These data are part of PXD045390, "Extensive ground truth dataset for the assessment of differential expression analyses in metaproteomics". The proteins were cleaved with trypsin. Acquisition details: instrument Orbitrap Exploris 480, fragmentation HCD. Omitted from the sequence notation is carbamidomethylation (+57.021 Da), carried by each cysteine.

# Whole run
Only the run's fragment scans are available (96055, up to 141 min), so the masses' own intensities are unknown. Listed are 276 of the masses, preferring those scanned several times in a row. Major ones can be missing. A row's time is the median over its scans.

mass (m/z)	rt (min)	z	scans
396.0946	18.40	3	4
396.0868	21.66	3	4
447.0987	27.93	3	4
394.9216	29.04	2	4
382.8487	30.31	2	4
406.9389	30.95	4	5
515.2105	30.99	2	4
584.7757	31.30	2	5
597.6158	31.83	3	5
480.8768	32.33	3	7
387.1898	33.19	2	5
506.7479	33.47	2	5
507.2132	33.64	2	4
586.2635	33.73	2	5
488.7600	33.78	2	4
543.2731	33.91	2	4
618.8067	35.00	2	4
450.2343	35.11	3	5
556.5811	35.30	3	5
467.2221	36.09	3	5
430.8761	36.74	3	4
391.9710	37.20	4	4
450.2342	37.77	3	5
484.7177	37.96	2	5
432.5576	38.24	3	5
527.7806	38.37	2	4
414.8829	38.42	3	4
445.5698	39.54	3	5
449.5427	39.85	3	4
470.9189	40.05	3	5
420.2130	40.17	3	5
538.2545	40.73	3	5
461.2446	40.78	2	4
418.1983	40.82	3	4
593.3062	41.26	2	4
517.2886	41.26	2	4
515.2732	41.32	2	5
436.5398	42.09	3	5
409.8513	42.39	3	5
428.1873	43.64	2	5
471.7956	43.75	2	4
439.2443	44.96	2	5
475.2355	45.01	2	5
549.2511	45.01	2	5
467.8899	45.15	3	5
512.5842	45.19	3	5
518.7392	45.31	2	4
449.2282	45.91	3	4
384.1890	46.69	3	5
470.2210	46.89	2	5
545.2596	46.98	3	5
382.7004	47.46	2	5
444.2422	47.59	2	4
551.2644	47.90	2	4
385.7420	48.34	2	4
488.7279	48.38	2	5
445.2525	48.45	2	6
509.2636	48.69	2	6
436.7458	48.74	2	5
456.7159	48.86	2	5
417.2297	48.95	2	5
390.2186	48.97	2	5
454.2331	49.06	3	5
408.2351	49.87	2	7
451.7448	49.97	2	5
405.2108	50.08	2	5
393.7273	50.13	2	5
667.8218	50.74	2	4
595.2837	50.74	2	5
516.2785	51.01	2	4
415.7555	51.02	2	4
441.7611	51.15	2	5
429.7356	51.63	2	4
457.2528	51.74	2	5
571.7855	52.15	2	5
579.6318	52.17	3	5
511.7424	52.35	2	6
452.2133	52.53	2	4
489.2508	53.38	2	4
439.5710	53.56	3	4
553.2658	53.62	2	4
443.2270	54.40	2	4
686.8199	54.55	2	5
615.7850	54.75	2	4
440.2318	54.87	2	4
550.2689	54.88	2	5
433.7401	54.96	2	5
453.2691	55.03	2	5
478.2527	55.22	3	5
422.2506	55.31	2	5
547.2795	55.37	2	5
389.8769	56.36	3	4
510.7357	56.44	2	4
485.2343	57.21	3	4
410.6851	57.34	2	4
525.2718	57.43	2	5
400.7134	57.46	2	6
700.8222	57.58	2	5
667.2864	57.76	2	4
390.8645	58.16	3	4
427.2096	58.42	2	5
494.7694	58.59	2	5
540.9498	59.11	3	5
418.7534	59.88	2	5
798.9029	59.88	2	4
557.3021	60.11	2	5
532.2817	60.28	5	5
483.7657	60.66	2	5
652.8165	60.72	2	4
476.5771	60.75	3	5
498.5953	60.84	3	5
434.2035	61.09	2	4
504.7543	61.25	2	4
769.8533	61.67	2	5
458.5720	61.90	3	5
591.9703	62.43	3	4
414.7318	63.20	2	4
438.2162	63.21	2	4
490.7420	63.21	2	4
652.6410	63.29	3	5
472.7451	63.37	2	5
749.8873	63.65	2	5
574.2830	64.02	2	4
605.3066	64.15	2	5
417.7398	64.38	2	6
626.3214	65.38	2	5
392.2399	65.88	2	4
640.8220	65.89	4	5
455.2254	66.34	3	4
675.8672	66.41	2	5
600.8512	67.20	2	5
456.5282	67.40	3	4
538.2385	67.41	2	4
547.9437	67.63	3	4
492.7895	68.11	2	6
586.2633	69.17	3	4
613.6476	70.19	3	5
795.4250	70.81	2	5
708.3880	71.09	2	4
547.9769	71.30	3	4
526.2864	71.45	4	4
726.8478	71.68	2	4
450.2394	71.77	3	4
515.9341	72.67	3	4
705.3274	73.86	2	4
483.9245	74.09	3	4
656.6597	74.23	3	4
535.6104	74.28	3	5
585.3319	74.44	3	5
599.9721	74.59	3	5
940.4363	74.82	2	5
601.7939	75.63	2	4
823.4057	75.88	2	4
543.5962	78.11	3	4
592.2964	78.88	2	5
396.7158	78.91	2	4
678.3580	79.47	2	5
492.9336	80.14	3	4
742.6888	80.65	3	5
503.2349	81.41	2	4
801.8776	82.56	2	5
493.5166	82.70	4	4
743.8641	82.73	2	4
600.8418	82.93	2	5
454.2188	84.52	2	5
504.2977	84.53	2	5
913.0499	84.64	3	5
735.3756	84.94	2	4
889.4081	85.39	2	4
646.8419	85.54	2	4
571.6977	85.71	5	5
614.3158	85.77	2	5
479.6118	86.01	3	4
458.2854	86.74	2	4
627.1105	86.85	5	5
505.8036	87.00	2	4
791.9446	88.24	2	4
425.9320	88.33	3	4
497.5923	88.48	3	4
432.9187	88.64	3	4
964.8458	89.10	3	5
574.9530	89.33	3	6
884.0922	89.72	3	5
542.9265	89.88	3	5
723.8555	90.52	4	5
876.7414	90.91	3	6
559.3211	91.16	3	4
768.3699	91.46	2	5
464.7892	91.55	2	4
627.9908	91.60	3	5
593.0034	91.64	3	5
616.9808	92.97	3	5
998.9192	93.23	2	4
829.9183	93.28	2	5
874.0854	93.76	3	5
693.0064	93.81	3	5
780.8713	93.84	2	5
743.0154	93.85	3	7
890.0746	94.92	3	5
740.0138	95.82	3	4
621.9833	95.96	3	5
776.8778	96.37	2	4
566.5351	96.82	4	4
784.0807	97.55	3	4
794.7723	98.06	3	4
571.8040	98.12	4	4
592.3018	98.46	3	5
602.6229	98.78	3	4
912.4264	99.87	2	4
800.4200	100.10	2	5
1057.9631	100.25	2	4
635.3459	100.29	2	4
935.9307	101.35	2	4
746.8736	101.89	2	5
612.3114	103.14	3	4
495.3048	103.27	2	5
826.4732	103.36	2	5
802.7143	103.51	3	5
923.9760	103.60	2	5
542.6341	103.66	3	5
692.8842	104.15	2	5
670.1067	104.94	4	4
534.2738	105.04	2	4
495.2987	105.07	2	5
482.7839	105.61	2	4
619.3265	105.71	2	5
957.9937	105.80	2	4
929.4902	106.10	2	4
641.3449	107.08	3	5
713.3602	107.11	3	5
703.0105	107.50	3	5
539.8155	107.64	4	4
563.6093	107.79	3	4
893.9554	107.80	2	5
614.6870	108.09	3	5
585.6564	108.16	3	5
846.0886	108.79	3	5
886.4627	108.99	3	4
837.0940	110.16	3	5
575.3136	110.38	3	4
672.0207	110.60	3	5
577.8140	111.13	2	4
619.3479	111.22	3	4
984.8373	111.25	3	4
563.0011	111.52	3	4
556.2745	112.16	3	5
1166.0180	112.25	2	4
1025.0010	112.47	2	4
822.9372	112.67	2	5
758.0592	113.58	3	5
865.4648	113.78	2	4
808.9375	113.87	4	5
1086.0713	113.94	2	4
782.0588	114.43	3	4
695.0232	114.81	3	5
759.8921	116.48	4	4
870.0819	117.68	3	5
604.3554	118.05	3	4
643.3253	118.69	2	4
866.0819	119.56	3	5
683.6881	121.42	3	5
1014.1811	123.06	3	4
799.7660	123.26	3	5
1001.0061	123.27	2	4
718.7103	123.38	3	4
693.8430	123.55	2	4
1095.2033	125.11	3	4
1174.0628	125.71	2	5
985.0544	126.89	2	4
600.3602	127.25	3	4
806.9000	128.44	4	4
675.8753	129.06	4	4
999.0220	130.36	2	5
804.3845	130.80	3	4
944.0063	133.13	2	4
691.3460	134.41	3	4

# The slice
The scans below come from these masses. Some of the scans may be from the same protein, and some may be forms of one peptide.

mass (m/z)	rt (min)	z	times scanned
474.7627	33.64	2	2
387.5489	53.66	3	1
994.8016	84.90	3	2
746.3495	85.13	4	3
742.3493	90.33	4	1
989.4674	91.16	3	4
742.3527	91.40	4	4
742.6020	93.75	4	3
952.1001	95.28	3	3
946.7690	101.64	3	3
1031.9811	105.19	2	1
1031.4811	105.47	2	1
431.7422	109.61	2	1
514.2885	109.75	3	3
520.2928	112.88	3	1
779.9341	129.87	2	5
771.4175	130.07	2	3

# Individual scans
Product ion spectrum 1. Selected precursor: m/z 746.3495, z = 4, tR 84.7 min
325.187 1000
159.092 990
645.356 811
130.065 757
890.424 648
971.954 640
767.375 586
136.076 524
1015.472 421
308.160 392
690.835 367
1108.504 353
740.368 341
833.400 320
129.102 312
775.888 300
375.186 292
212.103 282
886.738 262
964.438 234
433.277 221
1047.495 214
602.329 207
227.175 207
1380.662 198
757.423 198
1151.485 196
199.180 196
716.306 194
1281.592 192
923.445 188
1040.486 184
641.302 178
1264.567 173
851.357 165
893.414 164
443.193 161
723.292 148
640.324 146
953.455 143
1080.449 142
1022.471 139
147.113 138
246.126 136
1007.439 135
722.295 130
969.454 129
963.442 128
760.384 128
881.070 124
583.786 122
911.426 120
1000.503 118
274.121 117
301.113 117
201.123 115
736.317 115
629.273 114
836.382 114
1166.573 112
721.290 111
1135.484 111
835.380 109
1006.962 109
Matched peaks: 147.113 is y1 | 433.277 is y4 | 645.356 is y6 | 760.384 is y7 | 923.445 is y8 | 1166.573 is y10 | 583.786 is y10++ | 1281.592 is y11 | 641.302 is y11++ | 1380.662 is y12 | 690.835 is y12++ | 740.368 is y13++ | 775.888 is y14++ | 833.400 is y15++ | 890.424 is y16++ | 971.954 is y17++ | 1015.472 is y18++ | 1108.504 is y19++ | 886.738 is y23+++ | 212.103 is b2 | 325.187 is b3 | 767.375 is b7 | 953.455 is b8 | 1040.486 is b9 | 129.102 is y1-H2O | 1264.567 is y11-NH3 | 963.442 is y17-NH3++ | 1006.962 is y18-NH3++ | 308.160 is b3-NH3 | 602.329 is b6-H2O | 1022.471 is b9-H2O | 274.121 is int(WS) | 301.113 is int(NDA) | 443.193 is int(PPTM[Oxidation]) | 629.273 is int(PPTM[Oxidation]W) | 716.306 is int(PPTM[Oxidation]WS) | 136.076 is immonium Y | 159.092 is immonium W
Candidate: NPIPPTM[Oxidation]WSYNDAVVDDKYDPDASKK
How sure: probable, 95%
Protein: Dipeptide binding component of ABC transporter (dppA, Q1ML81, Rhizobium johnstonii)

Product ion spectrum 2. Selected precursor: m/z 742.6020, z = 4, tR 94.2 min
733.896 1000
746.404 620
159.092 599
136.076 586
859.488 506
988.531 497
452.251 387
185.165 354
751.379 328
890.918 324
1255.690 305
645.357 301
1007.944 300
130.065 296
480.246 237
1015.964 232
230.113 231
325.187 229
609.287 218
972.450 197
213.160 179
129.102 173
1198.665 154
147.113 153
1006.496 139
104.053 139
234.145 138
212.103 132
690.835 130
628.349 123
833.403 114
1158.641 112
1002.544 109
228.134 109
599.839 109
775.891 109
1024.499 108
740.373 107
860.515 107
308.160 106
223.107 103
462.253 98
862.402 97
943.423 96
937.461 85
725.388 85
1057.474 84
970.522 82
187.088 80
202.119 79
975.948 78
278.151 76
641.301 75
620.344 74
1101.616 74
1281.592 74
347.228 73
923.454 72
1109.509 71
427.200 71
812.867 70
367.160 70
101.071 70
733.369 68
Against scan 1, this peptide measures about 14.99 Da lighter. Recurring here: that scan's y6, y8, y11, y11++, y12++, y13++, y14++ and y15++.
Matched peaks: 147.113 is y1 | 645.357 is y6 | 923.454 is y8 | 1281.592 is y11 | 641.301 is y11++ | 690.835 is y12++ | 740.373 is y13++ | 775.891 is y14++ | 833.403 is y15++ | 890.918 is y16++ | 972.450 is y17++ | 1015.964 is y18++ | 212.103 is b2 | 325.187 is b3 | 620.344 is b6 | 751.379 is b7 | 937.461 is b8 | 1024.499 is b9 | 129.102 is y1-H2O | 308.160 is b3-NH3 | 733.369 is b7-H2O | 427.200 is int(PPTM) | 104.053 is immonium M | 136.076 is immonium Y | 159.092 is immonium W
Candidate: NPIPPTMWSYN[Deamidated]DAVVDDKYDPDASKK
How sure: secure, 98%
Protein: Dipeptide binding component of ABC transporter (dppA, Q1ML81, Rhizobium johnstonii)

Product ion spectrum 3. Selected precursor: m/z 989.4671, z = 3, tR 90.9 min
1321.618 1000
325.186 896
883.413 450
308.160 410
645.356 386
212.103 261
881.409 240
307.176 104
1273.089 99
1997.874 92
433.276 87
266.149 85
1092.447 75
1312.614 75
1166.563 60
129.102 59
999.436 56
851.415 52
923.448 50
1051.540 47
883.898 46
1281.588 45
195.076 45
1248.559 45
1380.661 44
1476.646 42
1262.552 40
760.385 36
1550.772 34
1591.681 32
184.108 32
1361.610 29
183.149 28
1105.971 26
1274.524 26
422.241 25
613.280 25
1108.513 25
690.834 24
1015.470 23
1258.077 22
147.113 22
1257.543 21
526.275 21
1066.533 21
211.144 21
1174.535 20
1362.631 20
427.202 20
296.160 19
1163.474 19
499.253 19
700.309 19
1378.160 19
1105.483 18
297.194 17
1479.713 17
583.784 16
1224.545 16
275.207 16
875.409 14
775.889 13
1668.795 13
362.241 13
Against scan 2, the neutral mass is about 1.00 Da lighter. The peaks in common include that scan's b2, b3, y1, y6, y8, y11, y12++ and y14++. Shifted by that mass, divided by the ion's charge: scan 2's y18++ to 1015.470.
Matched peaks: 147.113 is y1 | 275.207 is y2 | 362.241 is y3 | 433.276 is y4 | 645.356 is y6 | 760.385 is y7 | 923.448 is y8 | 1051.540 is y9 | 526.275 is y9++ | 1166.563 is y10 | 583.784 is y10++ | 1281.588 is y11 | 1380.661 is y12 | 690.834 is y12++ | 1479.713 is y13 | 1550.772 is y14 | 775.889 is y14++ | 1015.470 is y18++ | 1108.513 is y19++ | 1224.545 is y21++ | 1273.089 is y22++ | 1321.618 is y23++ | 1378.160 is y24++ | 212.103 is b2 | 325.186 is b3 | 422.241 is b4 | 129.102 is y1-H2O | 881.409 is y16-H2O++ | 1312.614 is y23-H2O++ | 195.076 is b2-NH3 | 307.176 is b3-H2O | 308.160 is b3-NH3 | 1668.795 is b15-NH3 | 184.108 is a2 | 297.194 is a3 | 183.149 is int(PI-CO) | 211.144 is int(PI) | 296.160 is int(PPT) | 427.202 is int(PPTM) | 499.253 is int(PDASK) | 613.280 is int(PPTMW) | 700.309 is int(PPTMWS)
Candidate: NPIPPTMWSYNDAVVDDKYDPDASKK
How sure: secure, 99%
Protein: Dipeptide binding component of ABC transporter (dppA, Q1ML81, Rhizobium johnstonii)

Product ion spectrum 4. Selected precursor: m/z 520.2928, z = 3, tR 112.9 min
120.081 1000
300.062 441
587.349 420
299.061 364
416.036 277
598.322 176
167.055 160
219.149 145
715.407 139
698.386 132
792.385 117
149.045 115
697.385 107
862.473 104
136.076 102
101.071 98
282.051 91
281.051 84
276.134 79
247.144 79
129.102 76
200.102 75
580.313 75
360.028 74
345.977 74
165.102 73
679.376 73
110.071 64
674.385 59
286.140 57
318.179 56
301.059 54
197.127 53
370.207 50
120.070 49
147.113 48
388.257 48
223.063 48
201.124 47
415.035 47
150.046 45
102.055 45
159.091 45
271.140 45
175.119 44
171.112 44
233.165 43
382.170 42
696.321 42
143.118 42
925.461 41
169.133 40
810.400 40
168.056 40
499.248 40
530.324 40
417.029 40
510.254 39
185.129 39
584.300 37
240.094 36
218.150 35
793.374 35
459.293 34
Matched peaks: 147.113 is y1 | 218.150 is y2 | 388.257 is y4 | 459.293 is y5 | 530.324 is y6 | 587.349 is y7 | 715.407 is y8 | 862.473 is y9 | 200.102 is b2 | 598.322 is b6 | 697.385 is b7 | 129.102 is y1-H2O | 201.124 is y2-NH3 | 698.386 is y8-NH3 | 510.254 is b5-NH3 | 580.313 is b6-H2O | 679.376 is b7-H2O | 101.071 is a1 | 143.118 is int(AV-CO) | 171.112 is int(AV) | 185.129 is int(AI) | 219.149 is int(VF-CO) | 247.144 is int(VF) | 271.140 is int(GAAA) | 276.134 is int(FQ) | 286.140 is int(VDA) | 318.179 is int(AVF) | 120.081 is immonium F
Candidate: QAIVDAVFQGAAAVAK
How sure: secure, 99%
Protein: Dipeptide binding component of ABC transporter (dppA, Q1ML81, Rhizobium johnstonii)

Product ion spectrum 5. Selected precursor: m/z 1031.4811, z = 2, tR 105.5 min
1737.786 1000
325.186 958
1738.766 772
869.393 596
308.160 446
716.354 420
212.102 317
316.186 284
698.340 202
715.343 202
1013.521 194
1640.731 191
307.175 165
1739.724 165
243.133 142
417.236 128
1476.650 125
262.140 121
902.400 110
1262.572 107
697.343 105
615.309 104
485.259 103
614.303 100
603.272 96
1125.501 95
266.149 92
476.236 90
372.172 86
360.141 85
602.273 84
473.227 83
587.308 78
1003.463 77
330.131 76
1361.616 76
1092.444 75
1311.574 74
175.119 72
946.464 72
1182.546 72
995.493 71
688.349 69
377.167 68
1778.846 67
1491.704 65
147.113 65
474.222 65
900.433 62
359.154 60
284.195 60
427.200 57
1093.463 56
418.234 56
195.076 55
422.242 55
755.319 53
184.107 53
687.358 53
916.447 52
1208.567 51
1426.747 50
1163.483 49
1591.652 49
Compared with scan 3, this peptide measures about 904.43 Da lighter. Shared peaks include scan 3's b2, b3, b4 and y1. Moved by the same mass, divided by the ion's charge: scan 3's y11 to 377.167 (y3 here), y12 to 476.236 (y4 here), y23++ to 869.393 (y15++ here).
Matched peaks: 147.113 is y1 | 262.140 is y2 | 377.167 is y3 | 476.236 is y4 | 1125.501 is y10 | 1311.574 is y11 | 1640.731 is y14 | 1737.786 is y15 | 869.393 is y15++ | 212.102 is b2 | 325.186 is b3 | 422.242 is b4 | 359.154 is y3-H2O | 360.141 is y3-NH3 | 195.076 is b2-NH3 | 307.175 is b3-H2O | 308.160 is b3-NH3 | 184.107 is a2 | 330.131 is int(VDD) | 427.200 is int(PPTM)
Candidate: NPIPPTMWSYNDAVVDDK
How sure: secure, 99%
Protein: Dipeptide binding component of ABC transporter (dppA, Q1ML81, Rhizobium johnstonii)

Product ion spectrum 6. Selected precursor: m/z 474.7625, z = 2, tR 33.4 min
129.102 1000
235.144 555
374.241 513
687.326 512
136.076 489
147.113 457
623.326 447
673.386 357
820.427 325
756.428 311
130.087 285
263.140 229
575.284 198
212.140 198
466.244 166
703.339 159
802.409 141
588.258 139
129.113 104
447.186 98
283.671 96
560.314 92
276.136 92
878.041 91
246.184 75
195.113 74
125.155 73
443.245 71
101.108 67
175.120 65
Matched peaks: 147.113 is y1 | 246.184 is y2 | 374.241 is y4 | 560.314 is y6 | 673.386 is y7 | 820.427 is y8 | 276.136 is b2 | 575.284 is b5 | 703.339 is b7 | 802.409 is b8 | 129.102 is y1-H2O | 130.087 is y1-NH3 | 756.428 is y8-CH4SO | 212.140 is b2-CH4SO | 101.108 is a1 | 466.244 is parent-NH3++
Candidate: KM[Oxidation]LADAGVK
How sure: secure, 99%
Protein: Dipeptide binding component of ABC transporter (dppA, Q1ML81, Rhizobium johnstonii)

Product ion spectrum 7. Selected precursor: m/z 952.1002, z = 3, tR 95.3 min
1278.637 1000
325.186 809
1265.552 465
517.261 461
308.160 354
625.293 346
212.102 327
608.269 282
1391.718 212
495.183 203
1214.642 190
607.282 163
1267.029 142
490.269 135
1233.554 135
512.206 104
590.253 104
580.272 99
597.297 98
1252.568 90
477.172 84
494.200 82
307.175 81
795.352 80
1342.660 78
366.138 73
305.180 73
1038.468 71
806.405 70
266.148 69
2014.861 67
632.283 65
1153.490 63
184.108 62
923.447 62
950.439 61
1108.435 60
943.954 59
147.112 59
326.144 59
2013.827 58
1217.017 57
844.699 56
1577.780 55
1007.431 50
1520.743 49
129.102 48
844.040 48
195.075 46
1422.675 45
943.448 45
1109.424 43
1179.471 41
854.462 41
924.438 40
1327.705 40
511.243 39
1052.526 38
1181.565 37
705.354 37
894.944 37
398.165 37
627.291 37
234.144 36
Relative to scan 1, this peptide measures about 128.09 Da lighter. Recurring here: that scan's b2, b3 and y1. Moved by the same mass: that scan's y4 to 305.180 (y3 here), y6 to 517.261 (y5 here), y7 to 632.283 (y6 here), y8 to 795.352 (y7 here), y10 to 1038.468 (y9 here).
Matched peaks: 147.112 is y1 | 234.144 is y2 | 305.180 is y3 | 517.261 is y5 | 632.283 is y6 | 795.352 is y7 | 923.447 is y8 | 1038.468 is y9 | 1153.490 is y10 | 1252.568 is y11 | 1422.675 is y13 | 1217.017 is y21++ | 1265.552 is y22++ | 844.040 is y22+++ | 212.102 is b2 | 325.186 is b3 | 129.102 is y1-H2O | 1233.554 is y22-CH4SO++ | 195.075 is b2-NH3 | 307.175 is b3-H2O | 308.160 is b3-NH3 | 1267.029 is b22-NH3++ | 184.108 is a2
Candidate: NPIPPTM[Oxidation]WSYNDAVVDDKYDPDASK
How sure: secure, 99%
Protein: Dipeptide binding component of ABC transporter (dppA, Q1ML81, Rhizobium johnstonii)
Likely co-fragmented peptide: GGPNGELPEVFTNTPM[Oxidation]VK, 2+, precursor 951.97. Ions: 326.144 is b4 | 490.269 is y4 | 512.206 is b6 | 625.293 is b7 | 705.354 is y6 | 806.405 is y7 | 1278.637 is y11 | 1391.718 is y12 | 1577.780 is y14

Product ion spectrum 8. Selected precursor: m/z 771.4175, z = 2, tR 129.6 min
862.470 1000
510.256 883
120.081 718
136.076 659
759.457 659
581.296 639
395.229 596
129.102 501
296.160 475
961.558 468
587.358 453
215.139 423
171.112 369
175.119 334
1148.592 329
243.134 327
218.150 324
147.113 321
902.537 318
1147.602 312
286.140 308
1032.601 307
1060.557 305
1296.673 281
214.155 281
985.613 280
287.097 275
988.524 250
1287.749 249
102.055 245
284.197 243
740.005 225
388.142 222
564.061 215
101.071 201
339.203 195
Against scan 4, this peptide measures about 17.04 Da lighter. Shared peaks include that scan's y1, y2, y7 and y9. Shifted by that mass: that scan's b6 to 581.296.
Matched peaks: 147.113 is y1 | 218.150 is y2 | 587.358 is y7 | 862.470 is y9 | 961.558 is y10 | 1032.601 is y11 | 1147.602 is y12 | 296.160 is b3 | 395.229 is b4 | 510.256 is b5 | 581.296 is b6 | 129.102 is y1-H2O | 171.112 is int(AV) | 284.197 is int(AIV) | 286.140 is int(VDA) | 101.071 is immonium Q | 120.081 is immonium F
Candidate: [Gln->pyro-Glu]-QAIVDAVFQGAAAVAK
How sure: secure, 99%
Protein: Dipeptide binding component of ABC transporter (dppA, Q1ML81, Rhizobium johnstonii)

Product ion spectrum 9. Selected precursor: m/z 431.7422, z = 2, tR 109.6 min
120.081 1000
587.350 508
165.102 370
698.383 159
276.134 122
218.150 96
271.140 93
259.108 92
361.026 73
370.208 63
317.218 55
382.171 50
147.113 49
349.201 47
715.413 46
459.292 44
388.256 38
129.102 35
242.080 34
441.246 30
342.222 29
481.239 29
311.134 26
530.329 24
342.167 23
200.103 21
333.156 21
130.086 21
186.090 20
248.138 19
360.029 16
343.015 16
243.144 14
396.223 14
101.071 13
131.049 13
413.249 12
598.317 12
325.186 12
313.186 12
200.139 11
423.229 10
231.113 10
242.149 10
Compared with scan 4, this peptide measures about 696.39 Da lighter. Shared peaks include that scan's y1, y2, y4, y5, y6, y7 and y8.
Matched peaks: 147.113 is y1 | 218.150 is y2 | 317.218 is y3 | 388.256 is y4 | 459.292 is y5 | 530.329 is y6 | 587.350 is y7 | 715.413 is y8 | 276.134 is b2 | 333.156 is b3 | 129.102 is y1-H2O | 130.086 is y1-NH3 | 200.139 is y2-H2O | 698.383 is y8-NH3 | 259.108 is b2-NH3 | 248.138 is a2 | 423.229 is parent-NH3++ | 200.103 is int(GAA) | 242.149 is int(AAV) | 271.140 is int(GAAA) | 313.186 is int(AAAV) | 101.071 is immonium Q | 120.081 is immonium F
Candidate: FQGAAAVAK
How sure: secure, 99%
Protein: Dipeptide binding component of ABC transporter (dppA, Q1ML81, Rhizobium johnstonii)

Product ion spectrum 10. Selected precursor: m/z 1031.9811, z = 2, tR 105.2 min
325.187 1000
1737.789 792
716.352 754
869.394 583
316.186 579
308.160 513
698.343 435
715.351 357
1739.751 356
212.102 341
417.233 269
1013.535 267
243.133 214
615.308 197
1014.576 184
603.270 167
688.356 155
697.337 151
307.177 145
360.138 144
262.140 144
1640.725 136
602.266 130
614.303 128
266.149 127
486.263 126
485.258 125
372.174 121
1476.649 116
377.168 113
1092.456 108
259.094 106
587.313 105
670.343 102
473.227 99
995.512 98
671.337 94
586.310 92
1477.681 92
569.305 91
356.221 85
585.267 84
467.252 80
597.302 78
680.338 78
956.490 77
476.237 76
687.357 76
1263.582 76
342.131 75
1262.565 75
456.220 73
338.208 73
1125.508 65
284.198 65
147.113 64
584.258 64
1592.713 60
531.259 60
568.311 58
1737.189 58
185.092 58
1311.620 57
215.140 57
Matched peaks: 147.113 is y1 | 262.140 is y2 | 377.168 is y3 | 476.237 is y4 | 1125.508 is y10 | 1640.725 is y14 | 1737.789 is y15 | 869.394 is y15++ | 212.102 is b2 | 325.187 is b3 | 360.138 is y3-NH3 | 307.177 is b3-H2O | 308.160 is b3-NH3
Candidate: NPIPPTMWSYNDAVVDDK picked at isotope +1
How sure: probable, 90%
Protein: Dipeptide binding component of ABC transporter (dppA, Q1ML81, Rhizobium johnstonii)

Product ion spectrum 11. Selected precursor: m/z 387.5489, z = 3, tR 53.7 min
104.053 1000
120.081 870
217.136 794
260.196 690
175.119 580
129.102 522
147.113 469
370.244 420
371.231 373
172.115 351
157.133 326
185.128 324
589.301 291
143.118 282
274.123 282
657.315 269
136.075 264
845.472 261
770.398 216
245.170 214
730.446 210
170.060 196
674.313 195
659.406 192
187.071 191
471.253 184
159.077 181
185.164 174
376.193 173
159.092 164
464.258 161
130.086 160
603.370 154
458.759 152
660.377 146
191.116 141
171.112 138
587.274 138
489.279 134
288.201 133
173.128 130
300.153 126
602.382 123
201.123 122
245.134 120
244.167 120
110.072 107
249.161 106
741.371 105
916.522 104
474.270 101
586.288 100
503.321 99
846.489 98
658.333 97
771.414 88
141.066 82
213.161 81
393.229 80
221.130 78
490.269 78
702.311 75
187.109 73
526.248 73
Matched peaks: 147.113 is y1 | 260.196 is y2 | 503.321 is y4 | 602.382 is y5 | 659.406 is y6 | 730.446 is y7 | 845.472 is y8 | 916.522 is y9 | 458.759 is y9++ | 245.134 is b2 | 658.333 is b7 | 129.102 is y1-H2O | 130.086 is y1-NH3 | 217.136 is a2 | 300.153 is int(LAD) | 104.053 is immonium M
Candidate: MLADAGVKDLK
How sure: secure, 99%
Protein: Dipeptide binding component of ABC transporter (dppA, Q1ML81, Rhizobium johnstonii)

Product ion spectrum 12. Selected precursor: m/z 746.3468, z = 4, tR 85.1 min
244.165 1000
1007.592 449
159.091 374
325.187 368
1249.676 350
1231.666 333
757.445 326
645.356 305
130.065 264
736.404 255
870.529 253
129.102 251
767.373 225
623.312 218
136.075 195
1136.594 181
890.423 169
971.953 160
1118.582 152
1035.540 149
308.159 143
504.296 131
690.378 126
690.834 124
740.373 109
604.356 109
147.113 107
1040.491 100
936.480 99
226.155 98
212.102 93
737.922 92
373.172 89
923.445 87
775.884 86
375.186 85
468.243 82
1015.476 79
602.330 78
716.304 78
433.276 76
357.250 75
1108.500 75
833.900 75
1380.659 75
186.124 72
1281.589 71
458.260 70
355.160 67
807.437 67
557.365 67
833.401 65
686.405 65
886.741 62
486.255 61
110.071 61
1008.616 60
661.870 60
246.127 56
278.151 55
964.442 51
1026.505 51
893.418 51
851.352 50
Same precursor as scan 1 and at about the same time. Recurring here: that scan's y13++, y14++, y15++, y16++, y17++, y18++, y19++ and y23+++.
Matched peaks: 147.113 is y1 | 433.276 is y4 | 645.356 is y6 | 923.445 is y8 | 1281.589 is y11 | 1380.659 is y12 | 690.834 is y12++ | 740.373 is y13++ | 775.884 is y14++ | 833.401 is y15++ | 890.423 is y16++ | 971.953 is y17++ | 1015.476 is y18++ | 1108.500 is y19++ | 886.741 is y23+++ | 212.102 is b2 | 325.187 is b3 | 767.373 is b7 | 1040.491 is b9 | 129.102 is y1-H2O | 308.159 is b3-NH3 | 602.330 is b6-H2O | 716.304 is int(PPTM[Oxidation]WS) | 136.075 is immonium Y | 159.091 is immonium W | 833.900 is y15++ isotope
Candidate: NPIPPTM[Oxidation]WSYNDAVVDDKYDPDASKK
How sure: secure, 99%
Protein: Dipeptide binding component of ABC transporter (dppA, Q1ML81, Rhizobium johnstonii)
Likely co-fragmented peptide: IGDSIHIAEVTLPK, 2+, precursor 746.92. Ions: 244.165 is y2 | 357.250 is y3 | 373.172 is b4 | 486.255 is b5 | 557.365 is y5 | 623.312 is b6 | 686.405 is y6 | 757.445 is y7 | 807.437 is b8 | 870.529 is y8 | 936.480 is b9 | 1007.592 is y9 | 1035.540 is b10 | 1136.594 is b11 | 1249.676 is b12

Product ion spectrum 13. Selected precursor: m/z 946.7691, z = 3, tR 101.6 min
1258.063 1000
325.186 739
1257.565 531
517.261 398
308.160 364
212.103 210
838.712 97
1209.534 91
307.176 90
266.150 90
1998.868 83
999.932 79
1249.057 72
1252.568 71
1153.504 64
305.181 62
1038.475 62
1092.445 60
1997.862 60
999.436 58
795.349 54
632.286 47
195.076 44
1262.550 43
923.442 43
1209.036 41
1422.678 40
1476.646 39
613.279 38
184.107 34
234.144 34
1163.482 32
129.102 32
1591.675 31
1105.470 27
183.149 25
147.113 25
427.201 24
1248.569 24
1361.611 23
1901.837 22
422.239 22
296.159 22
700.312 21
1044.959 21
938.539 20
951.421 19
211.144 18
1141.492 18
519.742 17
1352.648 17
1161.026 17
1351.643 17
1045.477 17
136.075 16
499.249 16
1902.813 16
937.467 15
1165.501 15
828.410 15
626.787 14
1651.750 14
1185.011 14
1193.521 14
Against scan 7, the neutral mass is about 15.99 Da lighter. Shared peaks include scan 7's y5, y6, y7, y8, y9, y10, y11 and y13. Shifted by that mass, divided by the ion's charge: that scan's y21++ to 1209.036, y22++ to 1257.565, y22+++ to 838.712.
Matched peaks: 147.113 is y1 | 234.144 is y2 | 305.181 is y3 | 517.261 is y5 | 632.286 is y6 | 795.349 is y7 | 923.442 is y8 | 1038.475 is y9 | 519.742 is y9++ | 1153.504 is y10 | 1252.568 is y11 | 626.787 is y11++ | 1351.643 is y12 | 1422.678 is y13 | 1651.750 is y15 | 1901.837 is y17 | 951.421 is y17++ | 1209.036 is y21++ | 1257.565 is y22++ | 838.712 is y22+++ | 212.103 is b2 | 325.186 is b3 | 422.239 is b4 | 937.467 is b8 | 129.102 is y1-H2O | 499.249 is y5-H2O | 1248.569 is y22-H2O++ | 1249.057 is y22-NH3++ | 195.076 is b2-NH3 | 307.176 is b3-H2O | 308.160 is b3-NH3 | 184.107 is a2 | 183.149 is int(PI-CO) | 211.144 is int(PI) | 296.159 is int(PPT) | 427.201 is int(PPTM) | 613.279 is int(PPTMW) | 700.312 is int(PPTMWS) | 136.075 is immonium Y | 1209.534 is y21++ isotope | 1258.063 is y22++ isotope | 1352.648 is y12 isotope
Candidate: NPIPPTMWSYNDAVVDDKYDPDASK
How sure: secure, 99%
Protein: Dipeptide binding component of ABC transporter (dppA, Q1ML81, Rhizobium johnstonii)

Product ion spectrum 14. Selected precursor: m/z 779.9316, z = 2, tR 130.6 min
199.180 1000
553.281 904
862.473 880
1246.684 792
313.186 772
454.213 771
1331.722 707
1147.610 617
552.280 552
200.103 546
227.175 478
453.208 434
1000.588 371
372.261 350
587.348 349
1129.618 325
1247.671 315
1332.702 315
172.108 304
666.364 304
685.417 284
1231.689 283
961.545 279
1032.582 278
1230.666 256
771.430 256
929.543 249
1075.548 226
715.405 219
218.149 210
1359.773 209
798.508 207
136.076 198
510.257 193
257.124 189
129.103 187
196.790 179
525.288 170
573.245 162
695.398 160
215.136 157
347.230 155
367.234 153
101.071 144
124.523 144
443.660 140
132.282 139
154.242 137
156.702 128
Same neutral mass as scan 4, at another charge, but 18 min later. Shared peaks include that scan's b2, y2, y7, y8 and y9.
Matched peaks: 218.149 is y2 | 587.348 is y7 | 715.405 is y8 | 862.473 is y9 | 961.545 is y10 | 1032.582 is y11 | 1147.610 is y12 | 1246.684 is y13 | 200.103 is b2 | 313.186 is b3 | 129.103 is y1-H2O | 510.257 is b5-NH3 | 101.071 is a1 | 172.108 is a2 | 257.124 is int(QGA)
Candidate: QAIVDAVFQGAAAVAK
How sure: secure, 99%
Protein: Dipeptide binding component of ABC transporter (dppA, Q1ML81, Rhizobium johnstonii)

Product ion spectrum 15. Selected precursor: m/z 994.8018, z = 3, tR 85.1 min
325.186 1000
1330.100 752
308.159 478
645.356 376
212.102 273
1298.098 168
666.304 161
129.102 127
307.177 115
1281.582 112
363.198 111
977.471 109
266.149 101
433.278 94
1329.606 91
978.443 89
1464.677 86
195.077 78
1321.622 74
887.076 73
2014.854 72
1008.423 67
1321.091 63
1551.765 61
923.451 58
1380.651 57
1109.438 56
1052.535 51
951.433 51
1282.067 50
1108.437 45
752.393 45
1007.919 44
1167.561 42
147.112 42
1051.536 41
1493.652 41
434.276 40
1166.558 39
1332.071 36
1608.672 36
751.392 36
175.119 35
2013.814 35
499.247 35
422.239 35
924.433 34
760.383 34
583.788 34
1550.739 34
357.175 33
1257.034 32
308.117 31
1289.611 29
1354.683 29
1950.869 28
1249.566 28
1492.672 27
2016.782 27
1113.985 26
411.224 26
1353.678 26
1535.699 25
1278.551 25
Same neutral mass as scan 1, in a different charge state and at about the same time. Recurring here: scan 1's y4, y6, y7, y8, y10, y10++, y11 and y12.
Matched peaks: 147.112 is y1 | 433.278 is y4 | 645.356 is y6 | 760.383 is y7 | 923.451 is y8 | 1051.536 is y9 | 1166.558 is y10 | 583.788 is y10++ | 1281.582 is y11 | 1380.651 is y12 | 1329.606 is y23++ | 924.433 is y24+++ | 212.102 is b2 | 325.186 is b3 | 422.239 is b4 | 129.102 is y1-H2O | 1321.091 is y23-NH3++ | 195.077 is b2-NH3 | 307.177 is b3-H2O | 308.159 is b3-NH3 | 499.247 is int(PDASK) | 1052.535 is y9 isotope | 1167.561 is y10 isotope
Candidate: NPIPPTM[Oxidation]WSYNDAVVDDKYDPDASKK
How sure: probable, 90%
Protein: Dipeptide binding component of ABC transporter (dppA, Q1ML81, Rhizobium johnstonii)

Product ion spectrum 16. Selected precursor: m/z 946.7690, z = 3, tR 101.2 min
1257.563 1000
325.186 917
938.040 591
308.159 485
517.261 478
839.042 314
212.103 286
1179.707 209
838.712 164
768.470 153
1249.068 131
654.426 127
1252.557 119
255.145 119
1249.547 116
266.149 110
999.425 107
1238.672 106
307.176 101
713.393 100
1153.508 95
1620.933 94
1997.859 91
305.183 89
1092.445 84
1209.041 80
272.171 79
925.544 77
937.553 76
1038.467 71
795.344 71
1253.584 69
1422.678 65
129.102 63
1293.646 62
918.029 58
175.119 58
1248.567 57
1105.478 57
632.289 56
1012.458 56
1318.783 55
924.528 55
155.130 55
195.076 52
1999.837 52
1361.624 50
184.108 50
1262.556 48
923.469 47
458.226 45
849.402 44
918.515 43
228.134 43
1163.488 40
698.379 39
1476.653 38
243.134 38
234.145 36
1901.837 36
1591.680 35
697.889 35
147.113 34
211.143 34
Same precursor as scan 13 and at about the same time. The peaks in common include that scan's y9, y10, y11, y13, y17, y21++, y22++ and y22+++.
Matched peaks: 147.113 is y1 | 234.145 is y2 | 305.183 is y3 | 517.261 is y5 | 632.289 is y6 | 795.344 is y7 | 1038.467 is y9 | 1153.508 is y10 | 1252.557 is y11 | 1422.678 is y13 | 1901.837 is y17 | 1209.041 is y21++ | 1257.563 is y22++ | 838.712 is y22+++ | 212.103 is b2 | 325.186 is b3 | 129.102 is y1-H2O | 1248.567 is y22-H2O++ | 195.076 is b2-NH3 | 307.176 is b3-H2O | 308.159 is b3-NH3 | 184.108 is a2 | 211.143 is int(PI) | 839.042 is y22+++ isotope | 1249.068 is y22-H2O++ isotope
Candidate: NPIPPTMWSYNDAVVDDKYDPDASK
How sure: secure, 99%
Protein: Dipeptide binding component of ABC transporter (dppA, Q1ML81, Rhizobium johnstonii)
Likely co-fragmented peptide: NLETVRPIVSEVGLLPR, 2+, precursor 946.55. Ions: 175.119 is y1 | 228.134 is b2 | 272.171 is y2 | 458.226 is b4 | 654.426 is y6 | 713.393 is b6 | 1179.707 is y11 | 1238.672 is b11 | 1620.933 is b15

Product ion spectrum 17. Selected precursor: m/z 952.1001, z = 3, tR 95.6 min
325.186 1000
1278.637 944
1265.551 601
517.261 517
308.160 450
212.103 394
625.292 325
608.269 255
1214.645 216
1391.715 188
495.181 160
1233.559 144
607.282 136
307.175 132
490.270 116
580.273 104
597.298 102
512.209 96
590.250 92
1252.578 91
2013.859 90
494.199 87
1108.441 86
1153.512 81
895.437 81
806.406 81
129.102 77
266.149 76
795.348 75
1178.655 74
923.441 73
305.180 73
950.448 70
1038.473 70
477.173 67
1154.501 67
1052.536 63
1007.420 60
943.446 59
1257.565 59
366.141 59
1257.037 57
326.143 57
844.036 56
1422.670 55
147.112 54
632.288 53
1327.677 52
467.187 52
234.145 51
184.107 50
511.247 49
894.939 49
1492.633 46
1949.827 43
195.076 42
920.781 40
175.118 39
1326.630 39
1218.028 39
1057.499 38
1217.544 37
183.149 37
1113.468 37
The same precursor as scan 7 and at about the same time. Recurring here: that scan's y7, y8, y9, y10, y11, y13, y22++ and y22+++.
Matched peaks: 147.112 is y1 | 234.145 is y2 | 305.180 is y3 | 517.261 is y5 | 632.288 is y6 | 795.348 is y7 | 923.441 is y8 | 1038.473 is y9 | 1153.512 is y10 | 1252.578 is y11 | 1422.670 is y13 | 1265.551 is y22++ | 844.036 is y22+++ | 212.103 is b2 | 325.186 is b3 | 129.102 is y1-H2O | 1233.559 is y22-CH4SO++ | 1257.037 is y22-NH3++ | 195.076 is b2-NH3 | 307.175 is b3-H2O | 308.160 is b3-NH3 | 184.107 is a2
Candidate: NPIPPTM[Oxidation]WSYNDAVVDDKYDPDASK
How sure: secure, 99%
Protein: Dipeptide binding component of ABC transporter (dppA, Q1ML81, Rhizobium johnstonii)
Likely co-fragmented peptide: GGPNGELPEVFTNTPM[Oxidation]VK, 2+, precursor 951.97. Ions: 326.143 is b4 | 490.270 is y4 | 512.209 is b6 | 625.292 is b7 | 806.406 is y7 | 1052.536 is y9 | 1278.637 is y11 | 1391.715 is y12

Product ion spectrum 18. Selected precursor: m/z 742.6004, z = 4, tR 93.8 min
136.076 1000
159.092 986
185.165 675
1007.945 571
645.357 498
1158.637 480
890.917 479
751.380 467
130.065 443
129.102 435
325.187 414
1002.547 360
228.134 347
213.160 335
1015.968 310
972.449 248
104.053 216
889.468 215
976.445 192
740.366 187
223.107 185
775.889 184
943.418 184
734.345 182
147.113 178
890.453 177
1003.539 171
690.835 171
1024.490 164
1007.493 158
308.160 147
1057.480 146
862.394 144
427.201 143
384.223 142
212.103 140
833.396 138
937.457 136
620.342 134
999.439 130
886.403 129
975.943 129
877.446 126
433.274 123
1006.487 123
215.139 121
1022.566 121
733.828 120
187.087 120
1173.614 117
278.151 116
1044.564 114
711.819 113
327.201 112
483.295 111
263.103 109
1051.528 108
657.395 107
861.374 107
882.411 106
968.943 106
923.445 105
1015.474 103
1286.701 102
The same precursor as scan 2 and at about the same time. Shared peaks include that scan's y8, y12++, y13++, y14++, y15++, y16++, y17++ and y18++.
Matched peaks: 147.113 is y1 | 433.274 is y4 | 645.357 is y6 | 923.445 is y8 | 1051.528 is y9 | 690.835 is y12++ | 740.366 is y13++ | 775.889 is y14++ | 833.396 is y15++ | 890.917 is y16++ | 972.449 is y17++ | 1015.968 is y18++ | 212.103 is b2 | 325.187 is b3 | 620.342 is b6 | 751.380 is b7 | 937.457 is b8 | 1024.490 is b9 | 129.102 is y1-H2O | 882.411 is y16-NH3++ | 308.160 is b3-NH3 | 734.345 is b7-NH3 | 1006.487 is b9-H2O | 427.201 is int(PPTM) | 104.053 is immonium M | 136.076 is immonium Y | 159.092 is immonium W
Candidate: NPIPPTMWSYN[Deamidated]DAVVDDKYDPDASKK
How sure: probable, 95%
Protein: Dipeptide binding component of ABC transporter (dppA, Q1ML81, Rhizobium johnstonii)

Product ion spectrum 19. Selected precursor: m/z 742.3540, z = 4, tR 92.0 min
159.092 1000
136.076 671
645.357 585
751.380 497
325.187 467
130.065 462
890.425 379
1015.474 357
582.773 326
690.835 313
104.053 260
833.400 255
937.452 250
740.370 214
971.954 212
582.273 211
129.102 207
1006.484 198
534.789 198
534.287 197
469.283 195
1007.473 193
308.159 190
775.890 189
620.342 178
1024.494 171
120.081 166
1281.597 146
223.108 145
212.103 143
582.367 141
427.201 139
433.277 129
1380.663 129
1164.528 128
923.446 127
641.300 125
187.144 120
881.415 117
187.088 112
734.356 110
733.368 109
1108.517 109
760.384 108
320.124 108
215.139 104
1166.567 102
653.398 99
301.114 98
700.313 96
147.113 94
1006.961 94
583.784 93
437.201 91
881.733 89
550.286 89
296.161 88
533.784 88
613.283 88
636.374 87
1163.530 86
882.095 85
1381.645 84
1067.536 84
The same neutral mass as scan 3, in a different charge state. Recurring here: scan 3's y10, y10++, y11, y12, y12++, y14++, y18++ and y19++.
Matched peaks: 147.113 is y1 | 433.277 is y4 | 645.357 is y6 | 760.384 is y7 | 923.446 is y8 | 1166.567 is y10 | 583.784 is y10++ | 1281.597 is y11 | 641.300 is y11++ | 1380.663 is y12 | 690.835 is y12++ | 740.370 is y13++ | 775.890 is y14++ | 833.400 is y15++ | 890.425 is y16++ | 971.954 is y17++ | 1015.474 is y18++ | 1108.517 is y19++ | 881.415 is y23+++ | 212.103 is b2 | 325.187 is b3 | 620.342 is b6 | 751.380 is b7 | 937.452 is b8 | 1024.494 is b9 | 129.102 is y1-H2O | 1006.961 is y18-NH3++ | 308.159 is b3-NH3 | 733.368 is b7-H2O | 734.356 is b7-NH3 | 1006.484 is b9-H2O | 1007.473 is b9-NH3 | 296.161 is int(PPT) | 301.114 is int(NDA) | 427.201 is int(PPTM) | 613.283 is int(PPTMW) | 700.313 is int(PPTMWS) | 104.053 is immonium M | 136.076 is immonium Y | 159.092 is immonium W
Candidate: NPIPPTMWSYNDAVVDDKYDPDASKK
How sure: probable, 95%
Protein: Dipeptide binding component of ABC transporter (dppA, Q1ML81, Rhizobium johnstonii)

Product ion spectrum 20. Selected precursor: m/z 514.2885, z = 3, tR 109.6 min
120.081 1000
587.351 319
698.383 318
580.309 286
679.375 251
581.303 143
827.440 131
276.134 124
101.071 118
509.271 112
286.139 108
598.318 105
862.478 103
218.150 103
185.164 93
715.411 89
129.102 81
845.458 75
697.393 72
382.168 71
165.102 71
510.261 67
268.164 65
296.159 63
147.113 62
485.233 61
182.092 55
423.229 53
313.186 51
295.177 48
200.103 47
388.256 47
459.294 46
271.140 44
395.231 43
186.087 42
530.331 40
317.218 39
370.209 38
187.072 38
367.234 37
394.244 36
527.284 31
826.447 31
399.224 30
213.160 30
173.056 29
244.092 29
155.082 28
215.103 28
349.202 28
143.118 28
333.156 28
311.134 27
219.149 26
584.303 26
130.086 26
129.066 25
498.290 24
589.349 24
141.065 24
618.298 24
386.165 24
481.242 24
Matched peaks: -
Candidate: unknown

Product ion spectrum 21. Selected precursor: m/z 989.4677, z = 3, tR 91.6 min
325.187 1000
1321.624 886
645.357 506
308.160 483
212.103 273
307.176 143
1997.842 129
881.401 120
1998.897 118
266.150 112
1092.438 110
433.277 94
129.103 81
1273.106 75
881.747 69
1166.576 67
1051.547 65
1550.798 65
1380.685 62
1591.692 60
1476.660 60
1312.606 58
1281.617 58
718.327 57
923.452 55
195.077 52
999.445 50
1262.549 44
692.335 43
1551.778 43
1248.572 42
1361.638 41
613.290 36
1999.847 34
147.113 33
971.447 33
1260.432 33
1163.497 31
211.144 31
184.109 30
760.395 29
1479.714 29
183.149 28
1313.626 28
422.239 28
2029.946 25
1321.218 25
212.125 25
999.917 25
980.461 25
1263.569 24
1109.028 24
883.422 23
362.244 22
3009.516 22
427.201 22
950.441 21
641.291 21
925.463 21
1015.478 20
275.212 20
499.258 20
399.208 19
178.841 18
The same precursor as scan 3. Shared peaks include that scan's y9, y10, y12, y13, y14, y18++, y22++ and y23++.
Matched peaks: 147.113 is y1 | 275.212 is y2 | 362.244 is y3 | 433.277 is y4 | 645.357 is y6 | 760.395 is y7 | 923.452 is y8 | 1051.547 is y9 | 1166.576 is y10 | 1281.617 is y11 | 641.291 is y11++ | 1380.685 is y12 | 1479.714 is y13 | 1550.798 is y14 | 2029.946 is y18 | 1015.478 is y18++ | 1273.106 is y22++ | 1321.624 is y23++ | 212.103 is b2 | 325.187 is b3 | 422.239 is b4 | 129.103 is y1-H2O | 1263.569 is y11-H2O | 881.401 is y16-H2O++ | 1312.606 is y23-H2O++ | 195.077 is b2-NH3 | 307.176 is b3-H2O | 308.160 is b3-NH3 | 184.109 is a2 | 183.149 is int(PI-CO) | 211.144 is int(PI) | 427.201 is int(PPTM) | 499.258 is int(PDASK)
Candidate: NPIPPTMWSYNDAVVDDKYDPDASKK
How sure: secure, 99%
Protein: Dipeptide binding component of ABC transporter (dppA, Q1ML81, Rhizobium johnstonii)

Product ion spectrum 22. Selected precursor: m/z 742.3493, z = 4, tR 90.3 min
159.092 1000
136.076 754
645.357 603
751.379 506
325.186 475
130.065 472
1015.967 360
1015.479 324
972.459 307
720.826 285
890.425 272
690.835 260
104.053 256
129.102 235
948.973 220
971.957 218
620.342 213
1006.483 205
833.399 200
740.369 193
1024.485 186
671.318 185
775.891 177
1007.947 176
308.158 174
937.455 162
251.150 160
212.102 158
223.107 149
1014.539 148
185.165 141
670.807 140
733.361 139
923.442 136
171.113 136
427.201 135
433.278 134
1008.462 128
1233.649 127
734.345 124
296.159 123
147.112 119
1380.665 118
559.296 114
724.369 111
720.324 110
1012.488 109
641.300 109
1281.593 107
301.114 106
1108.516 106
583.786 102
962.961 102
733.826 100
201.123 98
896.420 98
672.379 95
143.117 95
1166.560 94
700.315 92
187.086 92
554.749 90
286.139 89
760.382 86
Same neutral mass as scan 3, at another charge. Recurring here: scan 3's y10, y10++, y11, y12, y12++, y14++, y18++ and y19++.
Matched peaks: 147.112 is y1 | 433.278 is y4 | 645.357 is y6 | 760.382 is y7 | 923.442 is y8 | 1166.560 is y10 | 583.786 is y10++ | 1281.593 is y11 | 641.300 is y11++ | 1380.665 is y12 | 690.835 is y12++ | 740.369 is y13++ | 775.891 is y14++ | 833.399 is y15++ | 890.425 is y16++ | 971.957 is y17++ | 1015.479 is y18++ | 1108.516 is y19++ | 212.102 is b2 | 325.186 is b3 | 620.342 is b6 | 751.379 is b7 | 937.455 is b8 | 1024.485 is b9 | 129.102 is y1-H2O | 962.961 is y17-H2O++ | 308.158 is b3-NH3 | 733.361 is b7-H2O | 734.345 is b7-NH3 | 1006.483 is b9-H2O | 143.117 is int(AV-CO) | 171.113 is int(AV) | 286.139 is int(DAV) | 296.159 is int(PPT) | 301.114 is int(NDA) | 427.201 is int(PPTM) | 700.315 is int(PPTMWS) | 104.053 is immonium M | 136.076 is immonium Y | 159.092 is immonium W | 972.459 is y17++ isotope
Candidate: NPIPPTMWSYNDAVVDDKYDPDASKK
How sure: probable, 95%
Protein: Dipeptide binding component of ABC transporter (dppA, Q1ML81, Rhizobium johnstonii)

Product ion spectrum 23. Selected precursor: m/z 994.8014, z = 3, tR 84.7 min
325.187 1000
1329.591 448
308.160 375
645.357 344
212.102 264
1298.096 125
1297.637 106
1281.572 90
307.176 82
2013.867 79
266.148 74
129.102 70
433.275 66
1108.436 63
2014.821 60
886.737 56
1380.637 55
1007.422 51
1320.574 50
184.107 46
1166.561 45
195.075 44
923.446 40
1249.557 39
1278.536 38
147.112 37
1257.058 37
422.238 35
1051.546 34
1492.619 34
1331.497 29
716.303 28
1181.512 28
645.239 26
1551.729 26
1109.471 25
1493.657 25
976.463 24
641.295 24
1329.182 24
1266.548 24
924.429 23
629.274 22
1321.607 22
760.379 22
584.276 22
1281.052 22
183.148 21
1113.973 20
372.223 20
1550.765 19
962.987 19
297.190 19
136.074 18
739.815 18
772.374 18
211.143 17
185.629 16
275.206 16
The same precursor as scan 15 and at about the same time. The peaks in common include scan 15's y7, y8, y9, y10, y11, y12, y23++ and y24+++.
Matched peaks: 147.112 is y1 | 275.206 is y2 | 433.275 is y4 | 645.357 is y6 | 760.379 is y7 | 923.446 is y8 | 1051.546 is y9 | 1166.561 is y10 | 1281.572 is y11 | 641.295 is y11++ | 1380.637 is y12 | 1550.765 is y14 | 1329.591 is y23++ | 886.737 is y23+++ | 924.429 is y24+++ | 212.102 is b2 | 325.187 is b3 | 422.238 is b4 | 129.102 is y1-H2O | 1320.574 is y23-H2O++ | 195.075 is b2-NH3 | 307.176 is b3-H2O | 308.160 is b3-NH3 | 1266.548 is b22-H2O++ | 184.107 is a2 | 297.190 is a3 | 183.148 is int(PI-CO) | 211.143 is int(PI) | 629.274 is int(PPTM[Oxidation]W) | 716.303 is int(PPTM[Oxidation]WS) | 136.074 is immonium Y
Candidate: NPIPPTM[Oxidation]WSYNDAVVDDKYDPDASKK
How sure: secure, 99%
Protein: Dipeptide binding component of ABC transporter (dppA, Q1ML81, Rhizobium johnstonii)

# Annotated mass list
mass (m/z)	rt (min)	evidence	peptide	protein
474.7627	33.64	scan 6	KM[Oxidation]LADAGVK	dppA
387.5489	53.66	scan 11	MLADAGVKDLK	dppA
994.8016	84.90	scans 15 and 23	NPIPPTM[Oxidation]WSYNDAVVDDKYDPDASKK	dppA
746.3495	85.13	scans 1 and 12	NPIPPTM[Oxidation]WSYNDAVVDDKYDPDASKK	dppA
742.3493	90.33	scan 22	NPIPPTMWSYNDAVVDDKYDPDASKK	dppA
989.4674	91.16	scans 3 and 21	NPIPPTMWSYNDAVVDDKYDPDASKK	dppA
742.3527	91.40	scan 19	NPIPPTMWSYNDAVVDDKYDPDASKK	dppA
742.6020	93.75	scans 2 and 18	NPIPPTMWSYN[Deamidated]DAVVDDKYDPDASKK	dppA
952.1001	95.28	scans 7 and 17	NPIPPTM[Oxidation]WSYNDAVVDDKYDPDASK	dppA
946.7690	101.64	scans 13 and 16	NPIPPTMWSYNDAVVDDKYDPDASK	dppA
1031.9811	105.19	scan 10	NPIPPTMWSYNDAVVDDK picked at isotope +1	dppA
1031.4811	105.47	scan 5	NPIPPTMWSYNDAVVDDK	dppA
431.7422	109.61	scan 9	FQGAAAVAK	dppA
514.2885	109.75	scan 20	unknown	-
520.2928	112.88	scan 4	QAIVDAVFQGAAAVAK	dppA
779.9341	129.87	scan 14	QAIVDAVFQGAAAVAK	dppA
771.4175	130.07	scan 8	[Gln->pyro-Glu]-QAIVDAVFQGAAAVAK	dppA

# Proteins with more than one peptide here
- Scans 1, 2, 3, 4, 5, 6, 7, 8, 9, 10, 11, 12, 13, 14, 15, 16, 17, 18, 19, 21, 22 and 23: 7 peptides of Dipeptide binding component of ABC transporter (dppA, Q1ML81, Rhizobium johnstonii). These scans cover residues 316-368 of its 531 residues.